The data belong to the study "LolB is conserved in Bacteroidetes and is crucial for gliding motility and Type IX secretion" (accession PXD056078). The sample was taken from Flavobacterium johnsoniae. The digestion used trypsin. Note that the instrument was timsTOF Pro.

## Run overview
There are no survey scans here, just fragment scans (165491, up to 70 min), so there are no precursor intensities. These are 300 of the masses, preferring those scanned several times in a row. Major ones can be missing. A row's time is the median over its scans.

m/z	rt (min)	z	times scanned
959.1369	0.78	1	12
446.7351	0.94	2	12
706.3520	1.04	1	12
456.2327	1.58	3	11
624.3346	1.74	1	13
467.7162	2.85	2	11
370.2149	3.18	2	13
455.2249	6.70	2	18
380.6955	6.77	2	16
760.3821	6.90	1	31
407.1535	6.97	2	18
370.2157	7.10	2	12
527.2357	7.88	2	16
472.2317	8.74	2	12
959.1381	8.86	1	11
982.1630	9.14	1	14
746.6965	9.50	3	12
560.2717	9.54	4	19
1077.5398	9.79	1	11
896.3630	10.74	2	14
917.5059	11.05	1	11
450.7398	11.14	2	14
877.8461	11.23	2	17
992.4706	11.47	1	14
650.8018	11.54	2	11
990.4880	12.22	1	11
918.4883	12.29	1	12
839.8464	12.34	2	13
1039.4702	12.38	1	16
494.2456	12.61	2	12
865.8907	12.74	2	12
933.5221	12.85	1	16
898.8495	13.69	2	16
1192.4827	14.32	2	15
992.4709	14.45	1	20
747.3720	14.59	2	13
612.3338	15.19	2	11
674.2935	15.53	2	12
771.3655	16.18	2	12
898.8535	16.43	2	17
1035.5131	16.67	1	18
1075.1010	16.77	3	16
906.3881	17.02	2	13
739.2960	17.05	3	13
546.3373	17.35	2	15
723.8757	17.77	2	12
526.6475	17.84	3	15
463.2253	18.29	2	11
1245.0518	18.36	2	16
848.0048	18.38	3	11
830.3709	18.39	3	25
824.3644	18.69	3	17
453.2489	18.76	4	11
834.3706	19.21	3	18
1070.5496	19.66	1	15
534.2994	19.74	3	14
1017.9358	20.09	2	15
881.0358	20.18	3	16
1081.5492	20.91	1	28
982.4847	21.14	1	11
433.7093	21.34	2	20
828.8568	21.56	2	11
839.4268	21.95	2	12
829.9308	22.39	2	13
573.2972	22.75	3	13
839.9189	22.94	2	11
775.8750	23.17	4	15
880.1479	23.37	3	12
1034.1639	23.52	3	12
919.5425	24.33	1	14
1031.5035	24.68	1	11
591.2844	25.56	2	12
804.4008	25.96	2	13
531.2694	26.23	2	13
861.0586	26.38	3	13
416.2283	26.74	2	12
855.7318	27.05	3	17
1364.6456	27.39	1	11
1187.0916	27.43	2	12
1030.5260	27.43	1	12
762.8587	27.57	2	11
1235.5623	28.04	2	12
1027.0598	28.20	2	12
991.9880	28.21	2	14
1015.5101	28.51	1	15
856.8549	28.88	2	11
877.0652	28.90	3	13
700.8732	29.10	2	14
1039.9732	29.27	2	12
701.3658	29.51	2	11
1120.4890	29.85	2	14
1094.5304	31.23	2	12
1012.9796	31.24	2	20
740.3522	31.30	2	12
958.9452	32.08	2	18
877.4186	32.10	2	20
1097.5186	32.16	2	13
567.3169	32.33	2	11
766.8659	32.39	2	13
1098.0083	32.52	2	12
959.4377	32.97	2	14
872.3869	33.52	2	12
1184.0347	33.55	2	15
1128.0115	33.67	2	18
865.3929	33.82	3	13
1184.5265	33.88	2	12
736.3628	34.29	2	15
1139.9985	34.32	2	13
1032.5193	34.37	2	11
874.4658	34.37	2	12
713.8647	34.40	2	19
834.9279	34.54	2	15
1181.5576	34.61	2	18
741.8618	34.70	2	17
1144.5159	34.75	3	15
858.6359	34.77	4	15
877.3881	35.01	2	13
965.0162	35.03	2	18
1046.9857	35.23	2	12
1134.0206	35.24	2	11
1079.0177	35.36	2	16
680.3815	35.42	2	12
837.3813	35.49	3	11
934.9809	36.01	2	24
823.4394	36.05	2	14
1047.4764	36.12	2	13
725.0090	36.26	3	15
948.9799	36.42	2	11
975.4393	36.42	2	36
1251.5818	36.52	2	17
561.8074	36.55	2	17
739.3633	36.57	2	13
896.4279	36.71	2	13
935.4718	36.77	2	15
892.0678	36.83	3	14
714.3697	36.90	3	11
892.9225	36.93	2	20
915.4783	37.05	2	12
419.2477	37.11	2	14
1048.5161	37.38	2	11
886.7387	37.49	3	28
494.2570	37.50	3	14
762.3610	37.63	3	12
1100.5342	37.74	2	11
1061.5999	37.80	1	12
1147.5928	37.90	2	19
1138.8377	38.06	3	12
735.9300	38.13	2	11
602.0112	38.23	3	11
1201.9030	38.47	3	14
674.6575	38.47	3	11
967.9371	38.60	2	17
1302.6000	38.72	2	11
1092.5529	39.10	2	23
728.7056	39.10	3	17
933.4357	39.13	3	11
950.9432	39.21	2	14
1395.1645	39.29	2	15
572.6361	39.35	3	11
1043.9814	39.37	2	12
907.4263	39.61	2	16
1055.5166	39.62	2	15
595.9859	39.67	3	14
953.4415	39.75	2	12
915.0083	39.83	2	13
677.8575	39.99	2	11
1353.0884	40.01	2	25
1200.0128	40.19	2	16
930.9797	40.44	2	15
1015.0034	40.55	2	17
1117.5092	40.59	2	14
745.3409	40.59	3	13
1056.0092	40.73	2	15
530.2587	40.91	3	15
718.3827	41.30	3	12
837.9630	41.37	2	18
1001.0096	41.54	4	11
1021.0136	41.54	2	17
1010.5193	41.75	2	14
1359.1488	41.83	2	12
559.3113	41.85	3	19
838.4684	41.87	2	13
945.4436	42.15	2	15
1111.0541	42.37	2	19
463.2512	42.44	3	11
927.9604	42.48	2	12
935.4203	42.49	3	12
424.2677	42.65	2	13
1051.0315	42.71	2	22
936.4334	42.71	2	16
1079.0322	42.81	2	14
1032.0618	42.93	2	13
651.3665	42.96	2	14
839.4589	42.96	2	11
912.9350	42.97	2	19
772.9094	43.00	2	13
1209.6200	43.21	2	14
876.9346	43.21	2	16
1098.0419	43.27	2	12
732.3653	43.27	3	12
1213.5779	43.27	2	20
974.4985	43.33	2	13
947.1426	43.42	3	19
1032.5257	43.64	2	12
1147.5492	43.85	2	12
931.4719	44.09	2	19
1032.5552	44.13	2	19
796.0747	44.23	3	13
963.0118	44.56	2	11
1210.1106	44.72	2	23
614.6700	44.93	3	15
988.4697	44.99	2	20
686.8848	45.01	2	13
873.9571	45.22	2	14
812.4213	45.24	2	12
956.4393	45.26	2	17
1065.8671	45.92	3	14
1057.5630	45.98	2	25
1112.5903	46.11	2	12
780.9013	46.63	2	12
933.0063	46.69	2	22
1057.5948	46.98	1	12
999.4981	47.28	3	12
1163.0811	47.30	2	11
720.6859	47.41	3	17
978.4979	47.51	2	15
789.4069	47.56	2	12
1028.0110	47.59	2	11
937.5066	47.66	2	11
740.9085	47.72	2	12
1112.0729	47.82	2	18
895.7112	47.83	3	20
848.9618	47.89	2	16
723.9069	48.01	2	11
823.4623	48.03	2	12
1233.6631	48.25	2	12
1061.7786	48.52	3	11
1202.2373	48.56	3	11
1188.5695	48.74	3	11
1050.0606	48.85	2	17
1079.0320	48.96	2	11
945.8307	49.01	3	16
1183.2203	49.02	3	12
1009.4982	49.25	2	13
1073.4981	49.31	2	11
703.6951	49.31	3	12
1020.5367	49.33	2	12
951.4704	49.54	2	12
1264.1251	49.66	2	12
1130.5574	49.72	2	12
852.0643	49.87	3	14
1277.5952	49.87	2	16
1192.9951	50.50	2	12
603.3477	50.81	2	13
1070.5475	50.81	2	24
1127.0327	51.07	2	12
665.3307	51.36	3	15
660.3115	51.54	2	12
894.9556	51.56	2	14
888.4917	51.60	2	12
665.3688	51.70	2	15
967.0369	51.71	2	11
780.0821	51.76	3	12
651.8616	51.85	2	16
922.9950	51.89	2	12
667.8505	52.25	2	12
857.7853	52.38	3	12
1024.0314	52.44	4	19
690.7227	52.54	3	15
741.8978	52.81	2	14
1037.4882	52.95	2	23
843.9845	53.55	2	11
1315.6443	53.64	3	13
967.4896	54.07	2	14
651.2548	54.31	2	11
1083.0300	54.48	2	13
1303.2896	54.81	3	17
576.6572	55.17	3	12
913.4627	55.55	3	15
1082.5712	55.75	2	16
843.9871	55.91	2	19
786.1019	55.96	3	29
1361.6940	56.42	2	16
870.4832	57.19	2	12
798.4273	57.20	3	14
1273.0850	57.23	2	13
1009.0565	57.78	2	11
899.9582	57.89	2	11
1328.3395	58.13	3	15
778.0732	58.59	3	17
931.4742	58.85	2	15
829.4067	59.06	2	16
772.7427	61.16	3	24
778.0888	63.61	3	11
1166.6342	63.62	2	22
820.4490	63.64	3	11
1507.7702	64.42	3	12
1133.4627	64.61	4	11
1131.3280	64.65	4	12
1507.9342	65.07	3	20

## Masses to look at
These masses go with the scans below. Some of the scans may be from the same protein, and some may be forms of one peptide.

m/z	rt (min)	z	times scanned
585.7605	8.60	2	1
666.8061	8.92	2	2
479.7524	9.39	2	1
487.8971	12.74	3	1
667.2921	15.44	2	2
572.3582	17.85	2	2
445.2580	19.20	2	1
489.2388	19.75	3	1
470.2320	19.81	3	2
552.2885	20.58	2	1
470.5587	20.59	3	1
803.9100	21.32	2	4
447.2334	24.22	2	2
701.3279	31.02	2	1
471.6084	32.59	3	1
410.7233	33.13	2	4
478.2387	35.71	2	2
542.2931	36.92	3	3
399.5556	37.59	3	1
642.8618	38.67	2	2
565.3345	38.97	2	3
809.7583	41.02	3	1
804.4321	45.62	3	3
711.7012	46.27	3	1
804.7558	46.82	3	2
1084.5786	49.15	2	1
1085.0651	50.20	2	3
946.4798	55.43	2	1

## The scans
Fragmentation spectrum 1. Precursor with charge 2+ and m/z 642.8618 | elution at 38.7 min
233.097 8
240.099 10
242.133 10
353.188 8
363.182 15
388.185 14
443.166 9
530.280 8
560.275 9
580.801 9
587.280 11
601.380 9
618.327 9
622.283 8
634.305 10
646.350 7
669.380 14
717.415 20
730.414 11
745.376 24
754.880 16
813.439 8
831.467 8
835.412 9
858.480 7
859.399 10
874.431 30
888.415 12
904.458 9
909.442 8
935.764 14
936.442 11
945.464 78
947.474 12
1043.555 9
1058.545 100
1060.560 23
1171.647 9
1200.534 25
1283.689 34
Sequences that fit:
#1 IILAEDNDILR [secure]
Fragment assignments:
745.38 y6
874.43 y7
945.46 y8
1058.55 y9
1171.65 y10

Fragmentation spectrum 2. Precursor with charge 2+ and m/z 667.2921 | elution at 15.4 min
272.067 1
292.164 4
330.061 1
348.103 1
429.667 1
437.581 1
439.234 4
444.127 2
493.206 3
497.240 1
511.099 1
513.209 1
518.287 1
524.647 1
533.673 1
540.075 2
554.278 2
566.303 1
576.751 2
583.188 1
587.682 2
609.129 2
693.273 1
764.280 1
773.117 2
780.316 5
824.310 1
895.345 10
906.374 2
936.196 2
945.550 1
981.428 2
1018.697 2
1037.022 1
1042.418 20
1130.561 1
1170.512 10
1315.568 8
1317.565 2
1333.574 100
Sequences that fit:
#1 YKFDSAEC(cam)ADK [secure]
Fragment assignments:
292.16 b2
439.23 b3
493.21 y4
576.75 y10-H2O(2+)
780.32 y7
895.35 y8
1042.42 y9
1170.51 y10
1333.57 precursor

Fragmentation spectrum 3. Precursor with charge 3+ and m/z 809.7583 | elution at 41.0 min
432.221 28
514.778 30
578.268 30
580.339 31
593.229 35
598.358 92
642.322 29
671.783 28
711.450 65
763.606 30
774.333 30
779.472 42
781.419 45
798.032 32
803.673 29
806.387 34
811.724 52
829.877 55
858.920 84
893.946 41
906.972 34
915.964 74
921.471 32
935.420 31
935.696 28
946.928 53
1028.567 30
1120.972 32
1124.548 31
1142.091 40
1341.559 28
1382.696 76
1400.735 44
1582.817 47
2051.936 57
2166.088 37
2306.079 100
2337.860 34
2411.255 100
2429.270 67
Sequences that fit:
#1 DKQLILGNGTM(ox)QTTMGVTYLVK [outside chance]
#2 DKQLILGNGTMQTTM(ox)GVTYLVK [outside chance]
Too few site-determining ions to place the modification firmly.
Fragment assignments, taking the likeliest candidate:
580.34 b5-H2O
598.36 b5
711.45 b6
779.47 y7
858.92 y16(2+)
893.95 b17-H2O(2+)
2166.09 y20-H2O

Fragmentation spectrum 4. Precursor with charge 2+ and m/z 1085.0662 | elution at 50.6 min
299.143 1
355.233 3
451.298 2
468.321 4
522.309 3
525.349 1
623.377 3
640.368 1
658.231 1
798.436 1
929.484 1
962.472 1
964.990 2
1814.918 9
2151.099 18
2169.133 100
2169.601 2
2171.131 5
Sequences that fit:
#1 QLILGN(deam)GTMQTTMGVTYLVK [probable]
Fragment assignments:
355.23 b3
451.30 b4-NH3
468.32 b4
525.35 b5
623.38 y5
640.37 b6
798.44 b8
929.48 b9
1814.92 y17
2169.13 precursor

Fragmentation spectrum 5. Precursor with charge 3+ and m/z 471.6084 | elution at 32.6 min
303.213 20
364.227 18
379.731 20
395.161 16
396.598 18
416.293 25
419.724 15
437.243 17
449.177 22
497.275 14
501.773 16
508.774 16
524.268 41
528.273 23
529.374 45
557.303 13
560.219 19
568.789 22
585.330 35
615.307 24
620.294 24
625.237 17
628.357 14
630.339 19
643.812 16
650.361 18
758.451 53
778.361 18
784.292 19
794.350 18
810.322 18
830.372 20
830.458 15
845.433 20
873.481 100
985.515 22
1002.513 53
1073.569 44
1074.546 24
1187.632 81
Against scan 1, this peptide measures about 128.09 Da heavier. Moved by the same mass: that scan's y6 to 873.48 (y7 here), y7 to 1002.51 (y8 here), y8 to 1073.57 (y9 here).
Sequences that fit:
#1 IILAEDNDILRK [secure]
Fragment assignments:
303.21 y2
379.73 y6(2+)
416.29 y3
437.24 y7(2+)
501.77 y8(2+)
528.27 y9-H2O(2+)
529.37 y4
650.36 y11(2+)
758.45 y6
873.48 y7
1002.51 y8
1073.57 y9

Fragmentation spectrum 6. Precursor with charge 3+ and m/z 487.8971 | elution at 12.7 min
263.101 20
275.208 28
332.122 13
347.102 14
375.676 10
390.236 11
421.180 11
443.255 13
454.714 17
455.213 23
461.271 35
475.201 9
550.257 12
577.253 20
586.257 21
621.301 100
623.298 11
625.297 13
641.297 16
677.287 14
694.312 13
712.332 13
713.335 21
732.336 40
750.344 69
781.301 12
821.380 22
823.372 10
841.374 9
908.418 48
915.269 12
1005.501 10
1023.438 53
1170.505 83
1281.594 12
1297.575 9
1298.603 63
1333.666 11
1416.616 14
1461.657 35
Relative to scan 2, the neutral mass is about 128.10 Da heavier. Moved by the same mass: that scan's y4 to 621.30 (y5 here), y7 to 908.42 (y8 here), y8 to 1023.44 (y9 here), y9 to 1170.51 (y10 here), y10 to 1298.60 (y11 here).
Sequences that fit:
#1 YKFDSAEC(cam)ADKK [secure]
Fragment assignments:
263.10 int. FD
275.21 y2
347.10 int. C(cam)AD
375.68 y6(2+)
390.24 y3
443.26 y4-H2O
454.71 y8(2+)
461.27 y4
577.25 y10-NH3(2+)
621.30 y5
641.30 b5
694.31 b6-H2O
712.33 b6
732.34 y6-H2O
750.34 y6
821.38 y7
823.37 b7-H2O
841.37 b7
908.42 y8
1023.44 y9
1170.51 y10
1281.59 y11-NH3
1298.60 y11

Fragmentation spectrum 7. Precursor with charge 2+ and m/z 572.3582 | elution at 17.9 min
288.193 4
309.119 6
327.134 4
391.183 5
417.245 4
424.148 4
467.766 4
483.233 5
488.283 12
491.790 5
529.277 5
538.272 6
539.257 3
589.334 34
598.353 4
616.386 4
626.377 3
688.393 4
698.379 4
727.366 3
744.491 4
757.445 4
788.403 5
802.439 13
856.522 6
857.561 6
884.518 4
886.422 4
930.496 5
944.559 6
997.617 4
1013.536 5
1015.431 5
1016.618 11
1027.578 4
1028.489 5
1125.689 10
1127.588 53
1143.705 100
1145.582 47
Sequences that fit: unknown
Several fragments fit a peptide of similar m/z: QSQNVTAEIR, 2+, precursor 573.30. Ions: y3 417.25, y4 488.28, y5 589.33, y7 802.44, y8 930.50

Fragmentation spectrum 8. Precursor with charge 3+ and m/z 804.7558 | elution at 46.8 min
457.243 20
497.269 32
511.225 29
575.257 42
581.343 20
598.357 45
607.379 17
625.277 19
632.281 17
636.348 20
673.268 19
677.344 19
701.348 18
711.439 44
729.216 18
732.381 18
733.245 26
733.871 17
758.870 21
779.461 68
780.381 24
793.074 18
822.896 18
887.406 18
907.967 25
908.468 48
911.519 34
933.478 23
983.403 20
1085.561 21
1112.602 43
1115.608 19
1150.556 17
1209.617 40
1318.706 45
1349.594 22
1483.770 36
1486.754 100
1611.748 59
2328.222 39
Sequences that fit:
#1 DKQLILGN(deam)GTMQTTMGVTYLVK [uncertain]
#2 DKQLILGNGTMQ(deam)TTMGVTYLVK [outside chance]
Too few site-determining ions to place the modification firmly.
Fragment assignments, taking the likeliest candidate:
497.27 y9-H2O(2+)
598.36 b5
677.34 y12-H2O(2+)
701.35 b13(2+)
711.44 b6
779.46 y7
822.90 y15(2+)
907.97 y17(2+)
908.47 y17(2+)+i
1112.60 y10

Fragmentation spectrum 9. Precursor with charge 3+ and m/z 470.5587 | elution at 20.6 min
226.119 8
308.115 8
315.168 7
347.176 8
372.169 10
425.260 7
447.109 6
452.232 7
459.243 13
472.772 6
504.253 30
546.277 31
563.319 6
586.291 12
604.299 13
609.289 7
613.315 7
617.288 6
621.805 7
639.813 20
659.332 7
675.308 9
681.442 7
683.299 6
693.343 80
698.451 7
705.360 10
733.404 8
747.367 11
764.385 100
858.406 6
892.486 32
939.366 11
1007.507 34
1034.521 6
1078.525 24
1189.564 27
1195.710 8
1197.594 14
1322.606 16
Sequences that fit:
#1 MAEAN(deam)KAFSHFR [secure]
Fragment assignments:
315.17 int. AN(deam)K
347.18 y5(2+)
459.24 y3
504.25 y8(2+)
546.28 y4
604.30 y10(2+)
639.81 y11(2+)
693.34 y5
747.37 y6-NH3
764.39 y6
892.49 y7
1007.51 y8
1078.53 y9
1189.56 y10-H2O

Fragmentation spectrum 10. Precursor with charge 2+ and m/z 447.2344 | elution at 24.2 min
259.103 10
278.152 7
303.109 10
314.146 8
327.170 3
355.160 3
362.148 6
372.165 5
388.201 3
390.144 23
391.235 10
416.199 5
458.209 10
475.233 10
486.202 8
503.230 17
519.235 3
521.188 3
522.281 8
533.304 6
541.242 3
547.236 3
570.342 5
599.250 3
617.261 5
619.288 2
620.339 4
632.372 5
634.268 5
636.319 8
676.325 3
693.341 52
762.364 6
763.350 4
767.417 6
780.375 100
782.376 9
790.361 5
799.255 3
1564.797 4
Sequences that fit:
#1 LSGNMIMK [secure]
Fragment assignments:
259.10 int. SGN
278.15 y2
303.11 int. GNM
355.16 b4-NH3
390.14 int. SGNM
391.24 y3
475.23 a5
486.20 b5-NH3
503.23 b5
522.28 y4
619.29 y5-NH3
636.32 y5
676.33 y6-NH3
693.34 y6
762.36 y7-H2O
763.35 y7-NH3
780.38 y7

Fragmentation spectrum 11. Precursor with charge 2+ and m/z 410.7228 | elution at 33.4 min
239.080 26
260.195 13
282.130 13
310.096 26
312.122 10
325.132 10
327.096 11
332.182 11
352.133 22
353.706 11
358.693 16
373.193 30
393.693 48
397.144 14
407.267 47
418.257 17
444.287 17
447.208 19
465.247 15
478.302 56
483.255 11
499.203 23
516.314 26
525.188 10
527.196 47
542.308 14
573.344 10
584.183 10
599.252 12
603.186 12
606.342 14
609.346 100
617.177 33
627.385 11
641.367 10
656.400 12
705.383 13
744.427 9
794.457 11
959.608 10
Sequences that fit:
#1 NPMAFLK [secure]
Fragment assignments:
260.20 y2
325.13 b3-H2O
353.71 y6(2+)
407.27 y3
447.21 int. PMAF
478.30 y4
609.35 y5

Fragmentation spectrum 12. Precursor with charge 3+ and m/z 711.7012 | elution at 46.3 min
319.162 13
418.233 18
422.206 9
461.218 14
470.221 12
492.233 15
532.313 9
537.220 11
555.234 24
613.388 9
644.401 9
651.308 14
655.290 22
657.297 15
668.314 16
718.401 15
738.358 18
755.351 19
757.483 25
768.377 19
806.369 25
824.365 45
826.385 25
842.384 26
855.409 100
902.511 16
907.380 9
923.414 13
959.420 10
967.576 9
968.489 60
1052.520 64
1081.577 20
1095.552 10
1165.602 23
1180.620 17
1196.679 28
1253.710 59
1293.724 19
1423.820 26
Sequences that fit:
#1 HNMATLSSPLIISIYSEEK [secure]
Fragment assignments:
461.22 b9-H2O(2+)
470.22 b9(2+)
492.23 y4
537.22 b5-H2O
555.23 b5
655.29 y5
668.31 b6
755.35 b7
768.38 y6
824.37 b8-H2O
842.38 b8
855.41 y7
968.49 y8
1052.52 b10
1081.58 y9
1165.60 b11

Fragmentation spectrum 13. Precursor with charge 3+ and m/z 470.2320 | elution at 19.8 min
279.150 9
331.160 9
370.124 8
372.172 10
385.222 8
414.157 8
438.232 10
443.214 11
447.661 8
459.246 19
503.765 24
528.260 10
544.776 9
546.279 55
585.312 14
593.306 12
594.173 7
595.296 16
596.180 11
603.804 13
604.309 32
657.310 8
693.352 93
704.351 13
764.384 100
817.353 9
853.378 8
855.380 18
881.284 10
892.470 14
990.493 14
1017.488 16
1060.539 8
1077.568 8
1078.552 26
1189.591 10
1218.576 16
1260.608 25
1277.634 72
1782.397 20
Compared with scan 9, the neutral mass is about 0.98 Da lighter. Recurring here: scan 9's y3, y4, y5 and y6. Shifted by that mass, divided by the ion's charge: scan 9's y8(2+) to 503.77, y9 to 1077.57, y10(2+) to 603.80.
Sequences that fit:
#1 MAEANKAFSHFR [secure]
Fragment assignments:
385.22 int. ANKA
438.23 y7-NH3(2+)
459.25 y3
503.77 y8(2+)
546.28 y4
595.30 y10-NH3(2+)
603.80 y10(2+)
693.35 y5
764.38 y6
1060.54 y9-NH3
1077.57 y9
1260.61 y11-NH3
1277.63 y11

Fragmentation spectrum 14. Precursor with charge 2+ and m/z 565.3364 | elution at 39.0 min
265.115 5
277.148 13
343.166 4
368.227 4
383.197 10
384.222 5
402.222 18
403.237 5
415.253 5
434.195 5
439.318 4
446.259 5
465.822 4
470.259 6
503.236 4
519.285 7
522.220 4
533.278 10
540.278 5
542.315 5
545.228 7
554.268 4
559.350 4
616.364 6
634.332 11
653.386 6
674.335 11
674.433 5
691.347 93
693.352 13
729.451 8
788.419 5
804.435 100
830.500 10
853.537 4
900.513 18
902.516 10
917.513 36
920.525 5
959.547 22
Sequences that fit:
#1 VLILGTMPGTK [secure]
Fragment assignments:
384.22 y4-H2O
533.28 y5
634.33 y6
691.35 y7
804.44 y8
917.51 y9

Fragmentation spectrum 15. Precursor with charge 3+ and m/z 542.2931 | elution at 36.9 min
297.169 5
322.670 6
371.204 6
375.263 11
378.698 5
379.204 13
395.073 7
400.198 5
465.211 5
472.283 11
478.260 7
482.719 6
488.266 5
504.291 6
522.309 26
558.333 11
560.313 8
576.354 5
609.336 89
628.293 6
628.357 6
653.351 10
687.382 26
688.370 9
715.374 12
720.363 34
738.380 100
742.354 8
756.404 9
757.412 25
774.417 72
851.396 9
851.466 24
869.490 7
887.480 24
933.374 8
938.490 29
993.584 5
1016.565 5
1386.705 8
Sequences that fit:
#1 KPVFSQSLESFTVR [probable]
Fragment assignments:
379.20 b7-NH3(2+)
504.29 y4-H2O
522.31 y4
609.34 y5
687.38 b6
720.36 y6-H2O
738.38 y6
756.40 b7-H2O
774.42 b7
851.47 y7
869.49 b8-H2O
938.49 y8

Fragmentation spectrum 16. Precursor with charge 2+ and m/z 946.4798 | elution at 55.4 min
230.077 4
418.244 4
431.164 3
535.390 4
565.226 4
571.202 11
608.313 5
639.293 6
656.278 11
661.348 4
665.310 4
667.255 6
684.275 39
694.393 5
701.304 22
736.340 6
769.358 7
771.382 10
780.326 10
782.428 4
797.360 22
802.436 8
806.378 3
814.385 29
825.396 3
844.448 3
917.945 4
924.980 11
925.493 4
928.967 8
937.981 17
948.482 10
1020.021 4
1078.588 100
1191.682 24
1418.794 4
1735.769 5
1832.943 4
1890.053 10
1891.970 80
Sequences that fit: unassigned

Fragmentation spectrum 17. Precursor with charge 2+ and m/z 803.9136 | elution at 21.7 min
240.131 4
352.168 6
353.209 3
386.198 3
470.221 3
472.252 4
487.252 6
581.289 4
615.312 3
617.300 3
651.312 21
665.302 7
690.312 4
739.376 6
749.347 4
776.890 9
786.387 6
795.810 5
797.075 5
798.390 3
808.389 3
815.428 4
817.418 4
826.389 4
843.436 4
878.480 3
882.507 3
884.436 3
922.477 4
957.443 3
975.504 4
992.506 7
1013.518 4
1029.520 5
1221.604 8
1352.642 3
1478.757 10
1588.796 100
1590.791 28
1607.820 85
Sequences that fit: not identified

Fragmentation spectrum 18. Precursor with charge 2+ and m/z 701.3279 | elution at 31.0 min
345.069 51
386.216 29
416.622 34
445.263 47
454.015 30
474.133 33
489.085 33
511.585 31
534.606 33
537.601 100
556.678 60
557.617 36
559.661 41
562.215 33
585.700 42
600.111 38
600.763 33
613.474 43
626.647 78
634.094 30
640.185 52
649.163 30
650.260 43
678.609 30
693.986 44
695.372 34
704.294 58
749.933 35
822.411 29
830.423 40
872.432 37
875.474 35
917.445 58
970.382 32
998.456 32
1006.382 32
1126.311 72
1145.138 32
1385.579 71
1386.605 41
Sequences that fit:
#1 SYSFSPISSPDSK [uncertain]
Fragment assignments:
830.42 y8
917.45 y9

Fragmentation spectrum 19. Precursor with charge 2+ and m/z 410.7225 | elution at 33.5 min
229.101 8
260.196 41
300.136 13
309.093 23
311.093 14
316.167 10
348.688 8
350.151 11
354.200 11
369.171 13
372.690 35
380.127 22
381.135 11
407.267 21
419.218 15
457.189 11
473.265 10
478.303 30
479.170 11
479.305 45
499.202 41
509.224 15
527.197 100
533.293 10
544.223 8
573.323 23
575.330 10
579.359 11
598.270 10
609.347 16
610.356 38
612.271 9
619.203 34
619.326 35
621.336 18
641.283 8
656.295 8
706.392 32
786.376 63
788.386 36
The same precursor as scan 11 and at about the same time. Recurring here: that scan's y2, y3, y4 and y5.
Sequences that fit:
#1 NPMAFLK [secure]
Fragment assignments:
260.20 y2
407.27 y3
478.30 y4
544.22 b5-NH3
609.35 y5
706.39 y6

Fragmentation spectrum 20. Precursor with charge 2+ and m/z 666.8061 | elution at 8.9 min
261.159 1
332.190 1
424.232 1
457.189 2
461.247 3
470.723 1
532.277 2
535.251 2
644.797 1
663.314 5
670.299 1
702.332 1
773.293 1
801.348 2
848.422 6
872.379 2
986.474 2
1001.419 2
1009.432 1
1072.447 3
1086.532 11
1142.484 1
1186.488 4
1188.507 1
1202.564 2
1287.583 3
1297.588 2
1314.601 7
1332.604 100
Sequences that fit:
#1 MDTHK(cam)MAEANK [probable]
Fragment assignments:
261.16 y2
332.19 y3
424.23 int. THK(cam)
532.28 y5
535.25 y9-NH3(2+)
663.31 y6
670.30 b5
801.35 b6
848.42 y7
872.38 b7
1001.42 b8
1072.45 b9
1086.53 y9
1186.49 b10
1332.60 precursor

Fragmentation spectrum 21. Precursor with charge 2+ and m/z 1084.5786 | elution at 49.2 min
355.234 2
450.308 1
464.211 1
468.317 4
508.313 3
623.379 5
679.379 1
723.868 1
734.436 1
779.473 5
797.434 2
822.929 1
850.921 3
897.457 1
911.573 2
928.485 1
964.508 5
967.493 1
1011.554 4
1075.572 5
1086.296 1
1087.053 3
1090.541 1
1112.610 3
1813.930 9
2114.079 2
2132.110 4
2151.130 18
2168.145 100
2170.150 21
Against scan 4, the neutral mass is about 0.98 Da lighter. The peaks in common include scan 4's b3, b4 and y5. Shifted by that mass: that scan's y17 to 1813.93.
Sequences that fit:
#1 QLILGNGTMQTTMGVTYLVK [probable]
Fragment assignments:
355.23 b3
450.31 b4-H2O
468.32 b4
508.31 b5-NH3
623.38 y5
679.38 b7-NH3
779.47 y7
850.92 y16(2+)
928.49 b9
1011.55 y9
1075.57 precursor-H2O(2+)
1112.61 y10
1813.93 y17
2168.15 precursor

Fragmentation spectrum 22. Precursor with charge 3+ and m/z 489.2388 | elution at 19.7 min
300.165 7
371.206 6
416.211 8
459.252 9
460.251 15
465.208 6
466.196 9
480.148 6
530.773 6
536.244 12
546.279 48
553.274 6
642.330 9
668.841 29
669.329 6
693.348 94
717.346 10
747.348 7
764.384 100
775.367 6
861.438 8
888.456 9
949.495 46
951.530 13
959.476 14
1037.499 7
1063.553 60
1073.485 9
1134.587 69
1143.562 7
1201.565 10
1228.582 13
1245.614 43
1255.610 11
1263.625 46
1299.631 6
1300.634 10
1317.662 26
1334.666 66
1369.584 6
Relative to scan 13, the neutral mass is about 57.02 Da heavier. Recurring here: scan 13's y3, y4, y5 and y6. Shifted by that mass: that scan's y9 to 1134.59, y11 to 1334.67.
Sequences that fit:
#1 MAEANK(cam)AFSHFR [probable]
Fragment assignments:
300.17 int. NK(cam)
371.21 int. ANK(cam)
459.25 y3
546.28 y4
693.35 y5
747.35 y6-NH3
764.38 y6
949.50 y7
1063.55 y8
1134.59 y9
1245.61 y10-H2O
1263.63 y10
1334.67 y11

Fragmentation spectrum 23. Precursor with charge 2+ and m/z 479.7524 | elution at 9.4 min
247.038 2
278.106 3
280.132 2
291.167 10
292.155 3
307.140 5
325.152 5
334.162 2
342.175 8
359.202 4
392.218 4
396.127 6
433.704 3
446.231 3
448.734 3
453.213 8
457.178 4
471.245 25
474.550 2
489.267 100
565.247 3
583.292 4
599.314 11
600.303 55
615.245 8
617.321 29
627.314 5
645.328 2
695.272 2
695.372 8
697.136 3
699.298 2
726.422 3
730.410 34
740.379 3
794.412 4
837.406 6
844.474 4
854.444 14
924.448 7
Sequences that fit:
#1 NNLQPTSGK [secure]
Fragment assignments:
291.17 y3
325.15 b3-NH3
342.18 b3
392.22 y4
453.21 b4-NH3
471.25 precursor-NH3(2+)
489.27 y5
599.31 y6-H2O
600.30 y6-NH3
617.32 y6
730.41 y7

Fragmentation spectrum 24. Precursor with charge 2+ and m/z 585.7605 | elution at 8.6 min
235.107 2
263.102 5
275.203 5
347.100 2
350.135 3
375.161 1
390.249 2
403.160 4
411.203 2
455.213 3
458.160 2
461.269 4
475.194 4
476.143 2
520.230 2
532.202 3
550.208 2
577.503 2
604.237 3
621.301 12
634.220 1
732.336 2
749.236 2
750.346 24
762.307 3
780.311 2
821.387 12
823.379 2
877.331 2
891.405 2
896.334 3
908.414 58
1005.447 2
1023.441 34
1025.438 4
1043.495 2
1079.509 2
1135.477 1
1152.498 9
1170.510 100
Relative to scan 6, this peptide measures about 291.16 Da lighter. The peaks in common include scan 6's y2, y4, y5, y6, y7, y8 and y9. Shifted by that mass: scan 6's b5 to 350.14 (b3 here), b7 to 550.21 (b5 here).
Sequences that fit:
#1 FDSAEC(cam)ADKK [secure]
Fragment assignments:
235.11 a2
263.10 b2
275.20 y2
347.10 int. C(cam)AD
350.14 b3
403.16 b4-H2O
461.27 y4
475.19 int. C(cam)ADK
476.14 int. EC(cam)AD
532.20 b5-H2O
550.21 b5
621.30 y5
732.34 y6-H2O
750.35 y6
821.39 y7
908.41 y8
1023.44 y9
1170.51 precursor

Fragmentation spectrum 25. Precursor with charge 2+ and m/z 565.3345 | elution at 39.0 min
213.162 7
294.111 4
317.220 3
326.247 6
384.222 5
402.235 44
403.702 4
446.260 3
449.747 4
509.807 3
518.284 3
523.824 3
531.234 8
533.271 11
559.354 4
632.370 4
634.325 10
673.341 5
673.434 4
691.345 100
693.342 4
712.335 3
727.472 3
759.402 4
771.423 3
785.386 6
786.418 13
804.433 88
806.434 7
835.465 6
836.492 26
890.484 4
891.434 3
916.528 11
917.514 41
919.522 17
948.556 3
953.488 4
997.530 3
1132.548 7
Same precursor as scan 14 and at about the same time. The peaks in common include that scan's y5, y6, y7, y8 and y9.
Sequences that fit:
#1 VLILGTMPGTK [secure]
Fragment assignments:
213.16 b2
326.25 b3
384.22 y4-H2O
402.24 y4
533.27 y5
634.33 y6
673.34 y7-H2O
691.35 y7
786.42 y8-H2O
804.43 y8
917.51 y9

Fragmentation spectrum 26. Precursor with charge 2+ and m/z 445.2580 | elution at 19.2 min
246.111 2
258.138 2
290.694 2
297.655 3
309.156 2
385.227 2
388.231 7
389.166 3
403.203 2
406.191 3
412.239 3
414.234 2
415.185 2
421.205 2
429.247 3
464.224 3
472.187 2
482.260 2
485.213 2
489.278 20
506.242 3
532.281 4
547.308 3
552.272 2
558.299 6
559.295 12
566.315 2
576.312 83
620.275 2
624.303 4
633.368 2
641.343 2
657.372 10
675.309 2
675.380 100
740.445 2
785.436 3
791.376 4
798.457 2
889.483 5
Sequences that fit:
#1 TLVSTGVGR [secure]
Fragment assignments:
388.23 y4
489.28 y5
558.30 y6-H2O
576.31 y6
657.37 y7-H2O
675.38 y7

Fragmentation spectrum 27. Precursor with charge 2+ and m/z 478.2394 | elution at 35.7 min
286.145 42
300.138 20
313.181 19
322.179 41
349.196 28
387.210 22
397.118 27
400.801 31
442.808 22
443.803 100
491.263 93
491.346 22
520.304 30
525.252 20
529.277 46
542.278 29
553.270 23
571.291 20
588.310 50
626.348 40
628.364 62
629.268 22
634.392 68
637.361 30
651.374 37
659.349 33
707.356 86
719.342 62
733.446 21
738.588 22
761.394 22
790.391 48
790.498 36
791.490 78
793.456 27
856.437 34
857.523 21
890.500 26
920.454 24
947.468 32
Sequences that fit:
#1 TFKNPMAF [secure]
Fragment assignments:
286.15 b5-NH3(2+)
300.14 int. PMA
491.26 b4
571.29 b5-NH3
588.31 b5
707.36 y6
719.34 b6
790.39 b7

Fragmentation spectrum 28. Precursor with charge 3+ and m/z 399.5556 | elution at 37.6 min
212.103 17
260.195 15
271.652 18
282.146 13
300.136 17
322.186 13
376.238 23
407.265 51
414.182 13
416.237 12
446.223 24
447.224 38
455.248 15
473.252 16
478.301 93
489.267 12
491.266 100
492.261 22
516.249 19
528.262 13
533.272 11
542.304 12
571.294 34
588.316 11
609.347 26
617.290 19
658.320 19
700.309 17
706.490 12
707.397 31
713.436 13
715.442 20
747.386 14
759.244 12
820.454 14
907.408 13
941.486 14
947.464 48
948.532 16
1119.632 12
Compared with scan 27, the neutral mass is about 241.18 Da heavier. Shared peaks include that scan's b4 and b5. Moved by the same mass: that scan's y6 to 948.53 (y8 here).
Sequences that fit:
#1 TFKNPMAFLK [secure]
Fragment assignments:
212.10 int. NP
260.20 y2
300.14 int. PMA
407.27 y3
414.18 int. NPMA
473.25 b4-H2O
478.30 y4
491.27 b4
571.29 b5-NH3
588.32 b5
609.35 y5
820.45 y7
948.53 y8

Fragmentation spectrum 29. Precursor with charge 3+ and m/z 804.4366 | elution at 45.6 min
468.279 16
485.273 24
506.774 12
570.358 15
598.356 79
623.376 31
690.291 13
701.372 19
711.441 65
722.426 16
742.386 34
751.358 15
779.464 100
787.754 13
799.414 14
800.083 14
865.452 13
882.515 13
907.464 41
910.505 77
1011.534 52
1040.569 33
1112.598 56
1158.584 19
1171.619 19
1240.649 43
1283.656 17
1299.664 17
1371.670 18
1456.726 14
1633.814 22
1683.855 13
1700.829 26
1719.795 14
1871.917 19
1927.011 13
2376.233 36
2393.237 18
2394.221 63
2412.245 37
Compared with scan 21, the neutral mass is about 243.15 Da heavier. The peaks in common include scan 21's y5, y7 and y10. Shifted by that mass: scan 21's b9 to 1171.62 (b11 here).
Sequences that fit:
#1 DKQLILGNGTMQTTMGVTYLVK [probable]
Fragment assignments:
485.27 b4
570.36 a5
598.36 b5
623.38 y5
711.44 b6
742.39 b14-H2O(2+)
779.46 y7
882.52 b8
907.46 y17(2+)
910.51 y8
1011.53 y19-H2O(2+)
1040.57 b10
1112.60 y10
1171.62 b11
1240.65 y11
1299.66 b12
1700.83 y16
1871.92 b18-H2O
1927.01 y18

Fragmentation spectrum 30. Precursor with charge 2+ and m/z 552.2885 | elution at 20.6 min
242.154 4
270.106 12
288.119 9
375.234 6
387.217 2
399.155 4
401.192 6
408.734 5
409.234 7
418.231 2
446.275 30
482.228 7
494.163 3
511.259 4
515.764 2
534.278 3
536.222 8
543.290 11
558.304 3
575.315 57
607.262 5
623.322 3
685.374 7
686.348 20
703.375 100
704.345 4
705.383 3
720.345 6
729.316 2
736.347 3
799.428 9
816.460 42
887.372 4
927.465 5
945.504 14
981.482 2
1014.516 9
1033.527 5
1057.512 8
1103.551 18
Sequences that fit:
#1 ASELQEAVTR [secure]
Fragment assignments:
270.11 b3-H2O
288.12 b3
375.23 y3
408.73 y7(2+)
446.28 y4
511.26 b5-H2O
543.29 precursor-H2O(2+)
575.32 y5
685.37 y6-H2O
686.35 y6-NH3
703.38 y6
799.43 y7-NH3
816.46 y7
945.50 y8
1014.52 y9-H2O

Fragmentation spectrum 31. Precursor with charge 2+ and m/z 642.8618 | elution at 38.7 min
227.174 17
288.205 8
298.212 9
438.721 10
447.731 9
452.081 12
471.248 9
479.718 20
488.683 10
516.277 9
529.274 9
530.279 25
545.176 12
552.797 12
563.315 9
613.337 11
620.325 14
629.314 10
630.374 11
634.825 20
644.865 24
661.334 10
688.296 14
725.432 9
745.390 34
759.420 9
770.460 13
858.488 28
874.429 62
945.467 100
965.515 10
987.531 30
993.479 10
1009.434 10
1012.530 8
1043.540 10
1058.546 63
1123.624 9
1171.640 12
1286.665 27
The same precursor as scan 1 and at about the same time. Shared peaks include scan 1's y6, y7, y8, y9 and y10.
Sequences that fit:
#1 IILAEDNDILR [secure]
Fragment assignments:
227.17 b2
288.21 y2
298.21 int. ILA
613.34 y5-NH3
745.39 y6
874.43 y7
945.47 y8
1058.55 y9
1171.64 y10

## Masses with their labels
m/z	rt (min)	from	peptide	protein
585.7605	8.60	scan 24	FDSAEC(cam)ADKK	Lipoprotein (A0A1M7BZZ2)
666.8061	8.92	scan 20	MDTHK(cam)MAEANK	rpsG
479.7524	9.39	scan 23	NNLQPTSGK	Histidine kinase (A0A1M5MYL3)
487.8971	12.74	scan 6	YKFDSAEC(cam)ADKK	Lipoprotein (A0A1M7BZZ2)
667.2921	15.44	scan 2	YKFDSAEC(cam)ADK	Lipoprotein (A0A1M7BZZ2)
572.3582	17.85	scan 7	unknown	-
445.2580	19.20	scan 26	TLVSTGVGR	Histidine kinase (A0A1M5MYL3)
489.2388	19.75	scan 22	MAEANK(cam)AFSHFR	rpsG
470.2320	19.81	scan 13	MAEANKAFSHFR	rpsG
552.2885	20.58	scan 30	ASELQEAVTR	Histidine kinase (A0A1M5MYL3)
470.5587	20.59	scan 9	MAEAN(deam)KAFSHFR	rpsG
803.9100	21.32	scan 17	unknown	-
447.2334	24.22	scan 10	LSGNMIMK	Lipoprotein (A0A1M7BZZ2)
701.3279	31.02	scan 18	SYSFSPISSPDSK (uncertain)	G/U mismatch-specific uracil-DNA glycosylase (A0A1M5QLF9), if the peptide is right
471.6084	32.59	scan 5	IILAEDNDILRK	Response regulator receiver protein (A5FCY9)
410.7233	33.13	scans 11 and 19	NPMAFLK	Lipoprotein (A0A1M7BZZ2)
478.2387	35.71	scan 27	TFKNPMAF	Lipoprotein (A0A1M7BZZ2)
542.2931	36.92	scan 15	KPVFSQSLESFTVR	Histidine kinase (A0A1M5MYL3)
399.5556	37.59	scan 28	TFKNPMAFLK	Lipoprotein (A0A1M7BZZ2)
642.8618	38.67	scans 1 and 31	IILAEDNDILR	Response regulator receiver protein (A5FCY9)
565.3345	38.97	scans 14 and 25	VLILGTMPGTK	G/U mismatch-specific uracil-DNA glycosylase (A0A1M5QLF9)
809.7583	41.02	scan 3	DKQLILGNGTM(ox)QTTMGVTYLVK (only a guess)	Lipoprotein (A0A1M7BZZ2), if the peptide is right
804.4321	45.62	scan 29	DKQLILGNGTMQTTMGVTYLVK	Lipoprotein (A0A1M7BZZ2)
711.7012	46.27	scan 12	HNMATLSSPLIISIYSEEK	Histidine kinase (A0A1M5MYL3)
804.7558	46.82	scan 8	DKQLILGN(deam)GTMQTTMGVTYLVK (uncertain)	Lipoprotein (A0A1M7BZZ2), if the peptide is right
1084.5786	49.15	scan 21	QLILGNGTMQTTMGVTYLVK	Lipoprotein (A0A1M7BZZ2)
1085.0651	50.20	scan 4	QLILGN(deam)GTMQTTMGVTYLVK	Lipoprotein (A0A1M7BZZ2)
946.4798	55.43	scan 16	unknown	-

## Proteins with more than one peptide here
- Scans 1, 5 and 31: 2 peptides of Response regulator receiver protein (Fjoh_3924, A5FCY9). These scans cover residues 3-14 of its 121 residues.
- Scans 2, 4, 6, 10, 11, 19, 21, 24, 27, 28 and 29: 9 peptides of Lipoprotein (SAMN05444388_10516, A0A1M7BZZ2). These scans cover residues 65-72, 107-116, 118-139 and 150-161 of its 161 residues. Scans 3 and 8 may belong here too.
- Scans 9, 13, 20 and 22: 2 peptides of Small ribosomal subunit protein uS7 (rpsG, A5FMY4). These scans cover residues 141-157 of its 158 residues.
- Scans 12, 15, 23, 26 and 30: 5 peptides of Histidine kinase (SAMN05444388_104356, A0A1M5MYL3). These scans cover residues 173-182, 292-310, 316-333 and 347-360 of its 364 residues.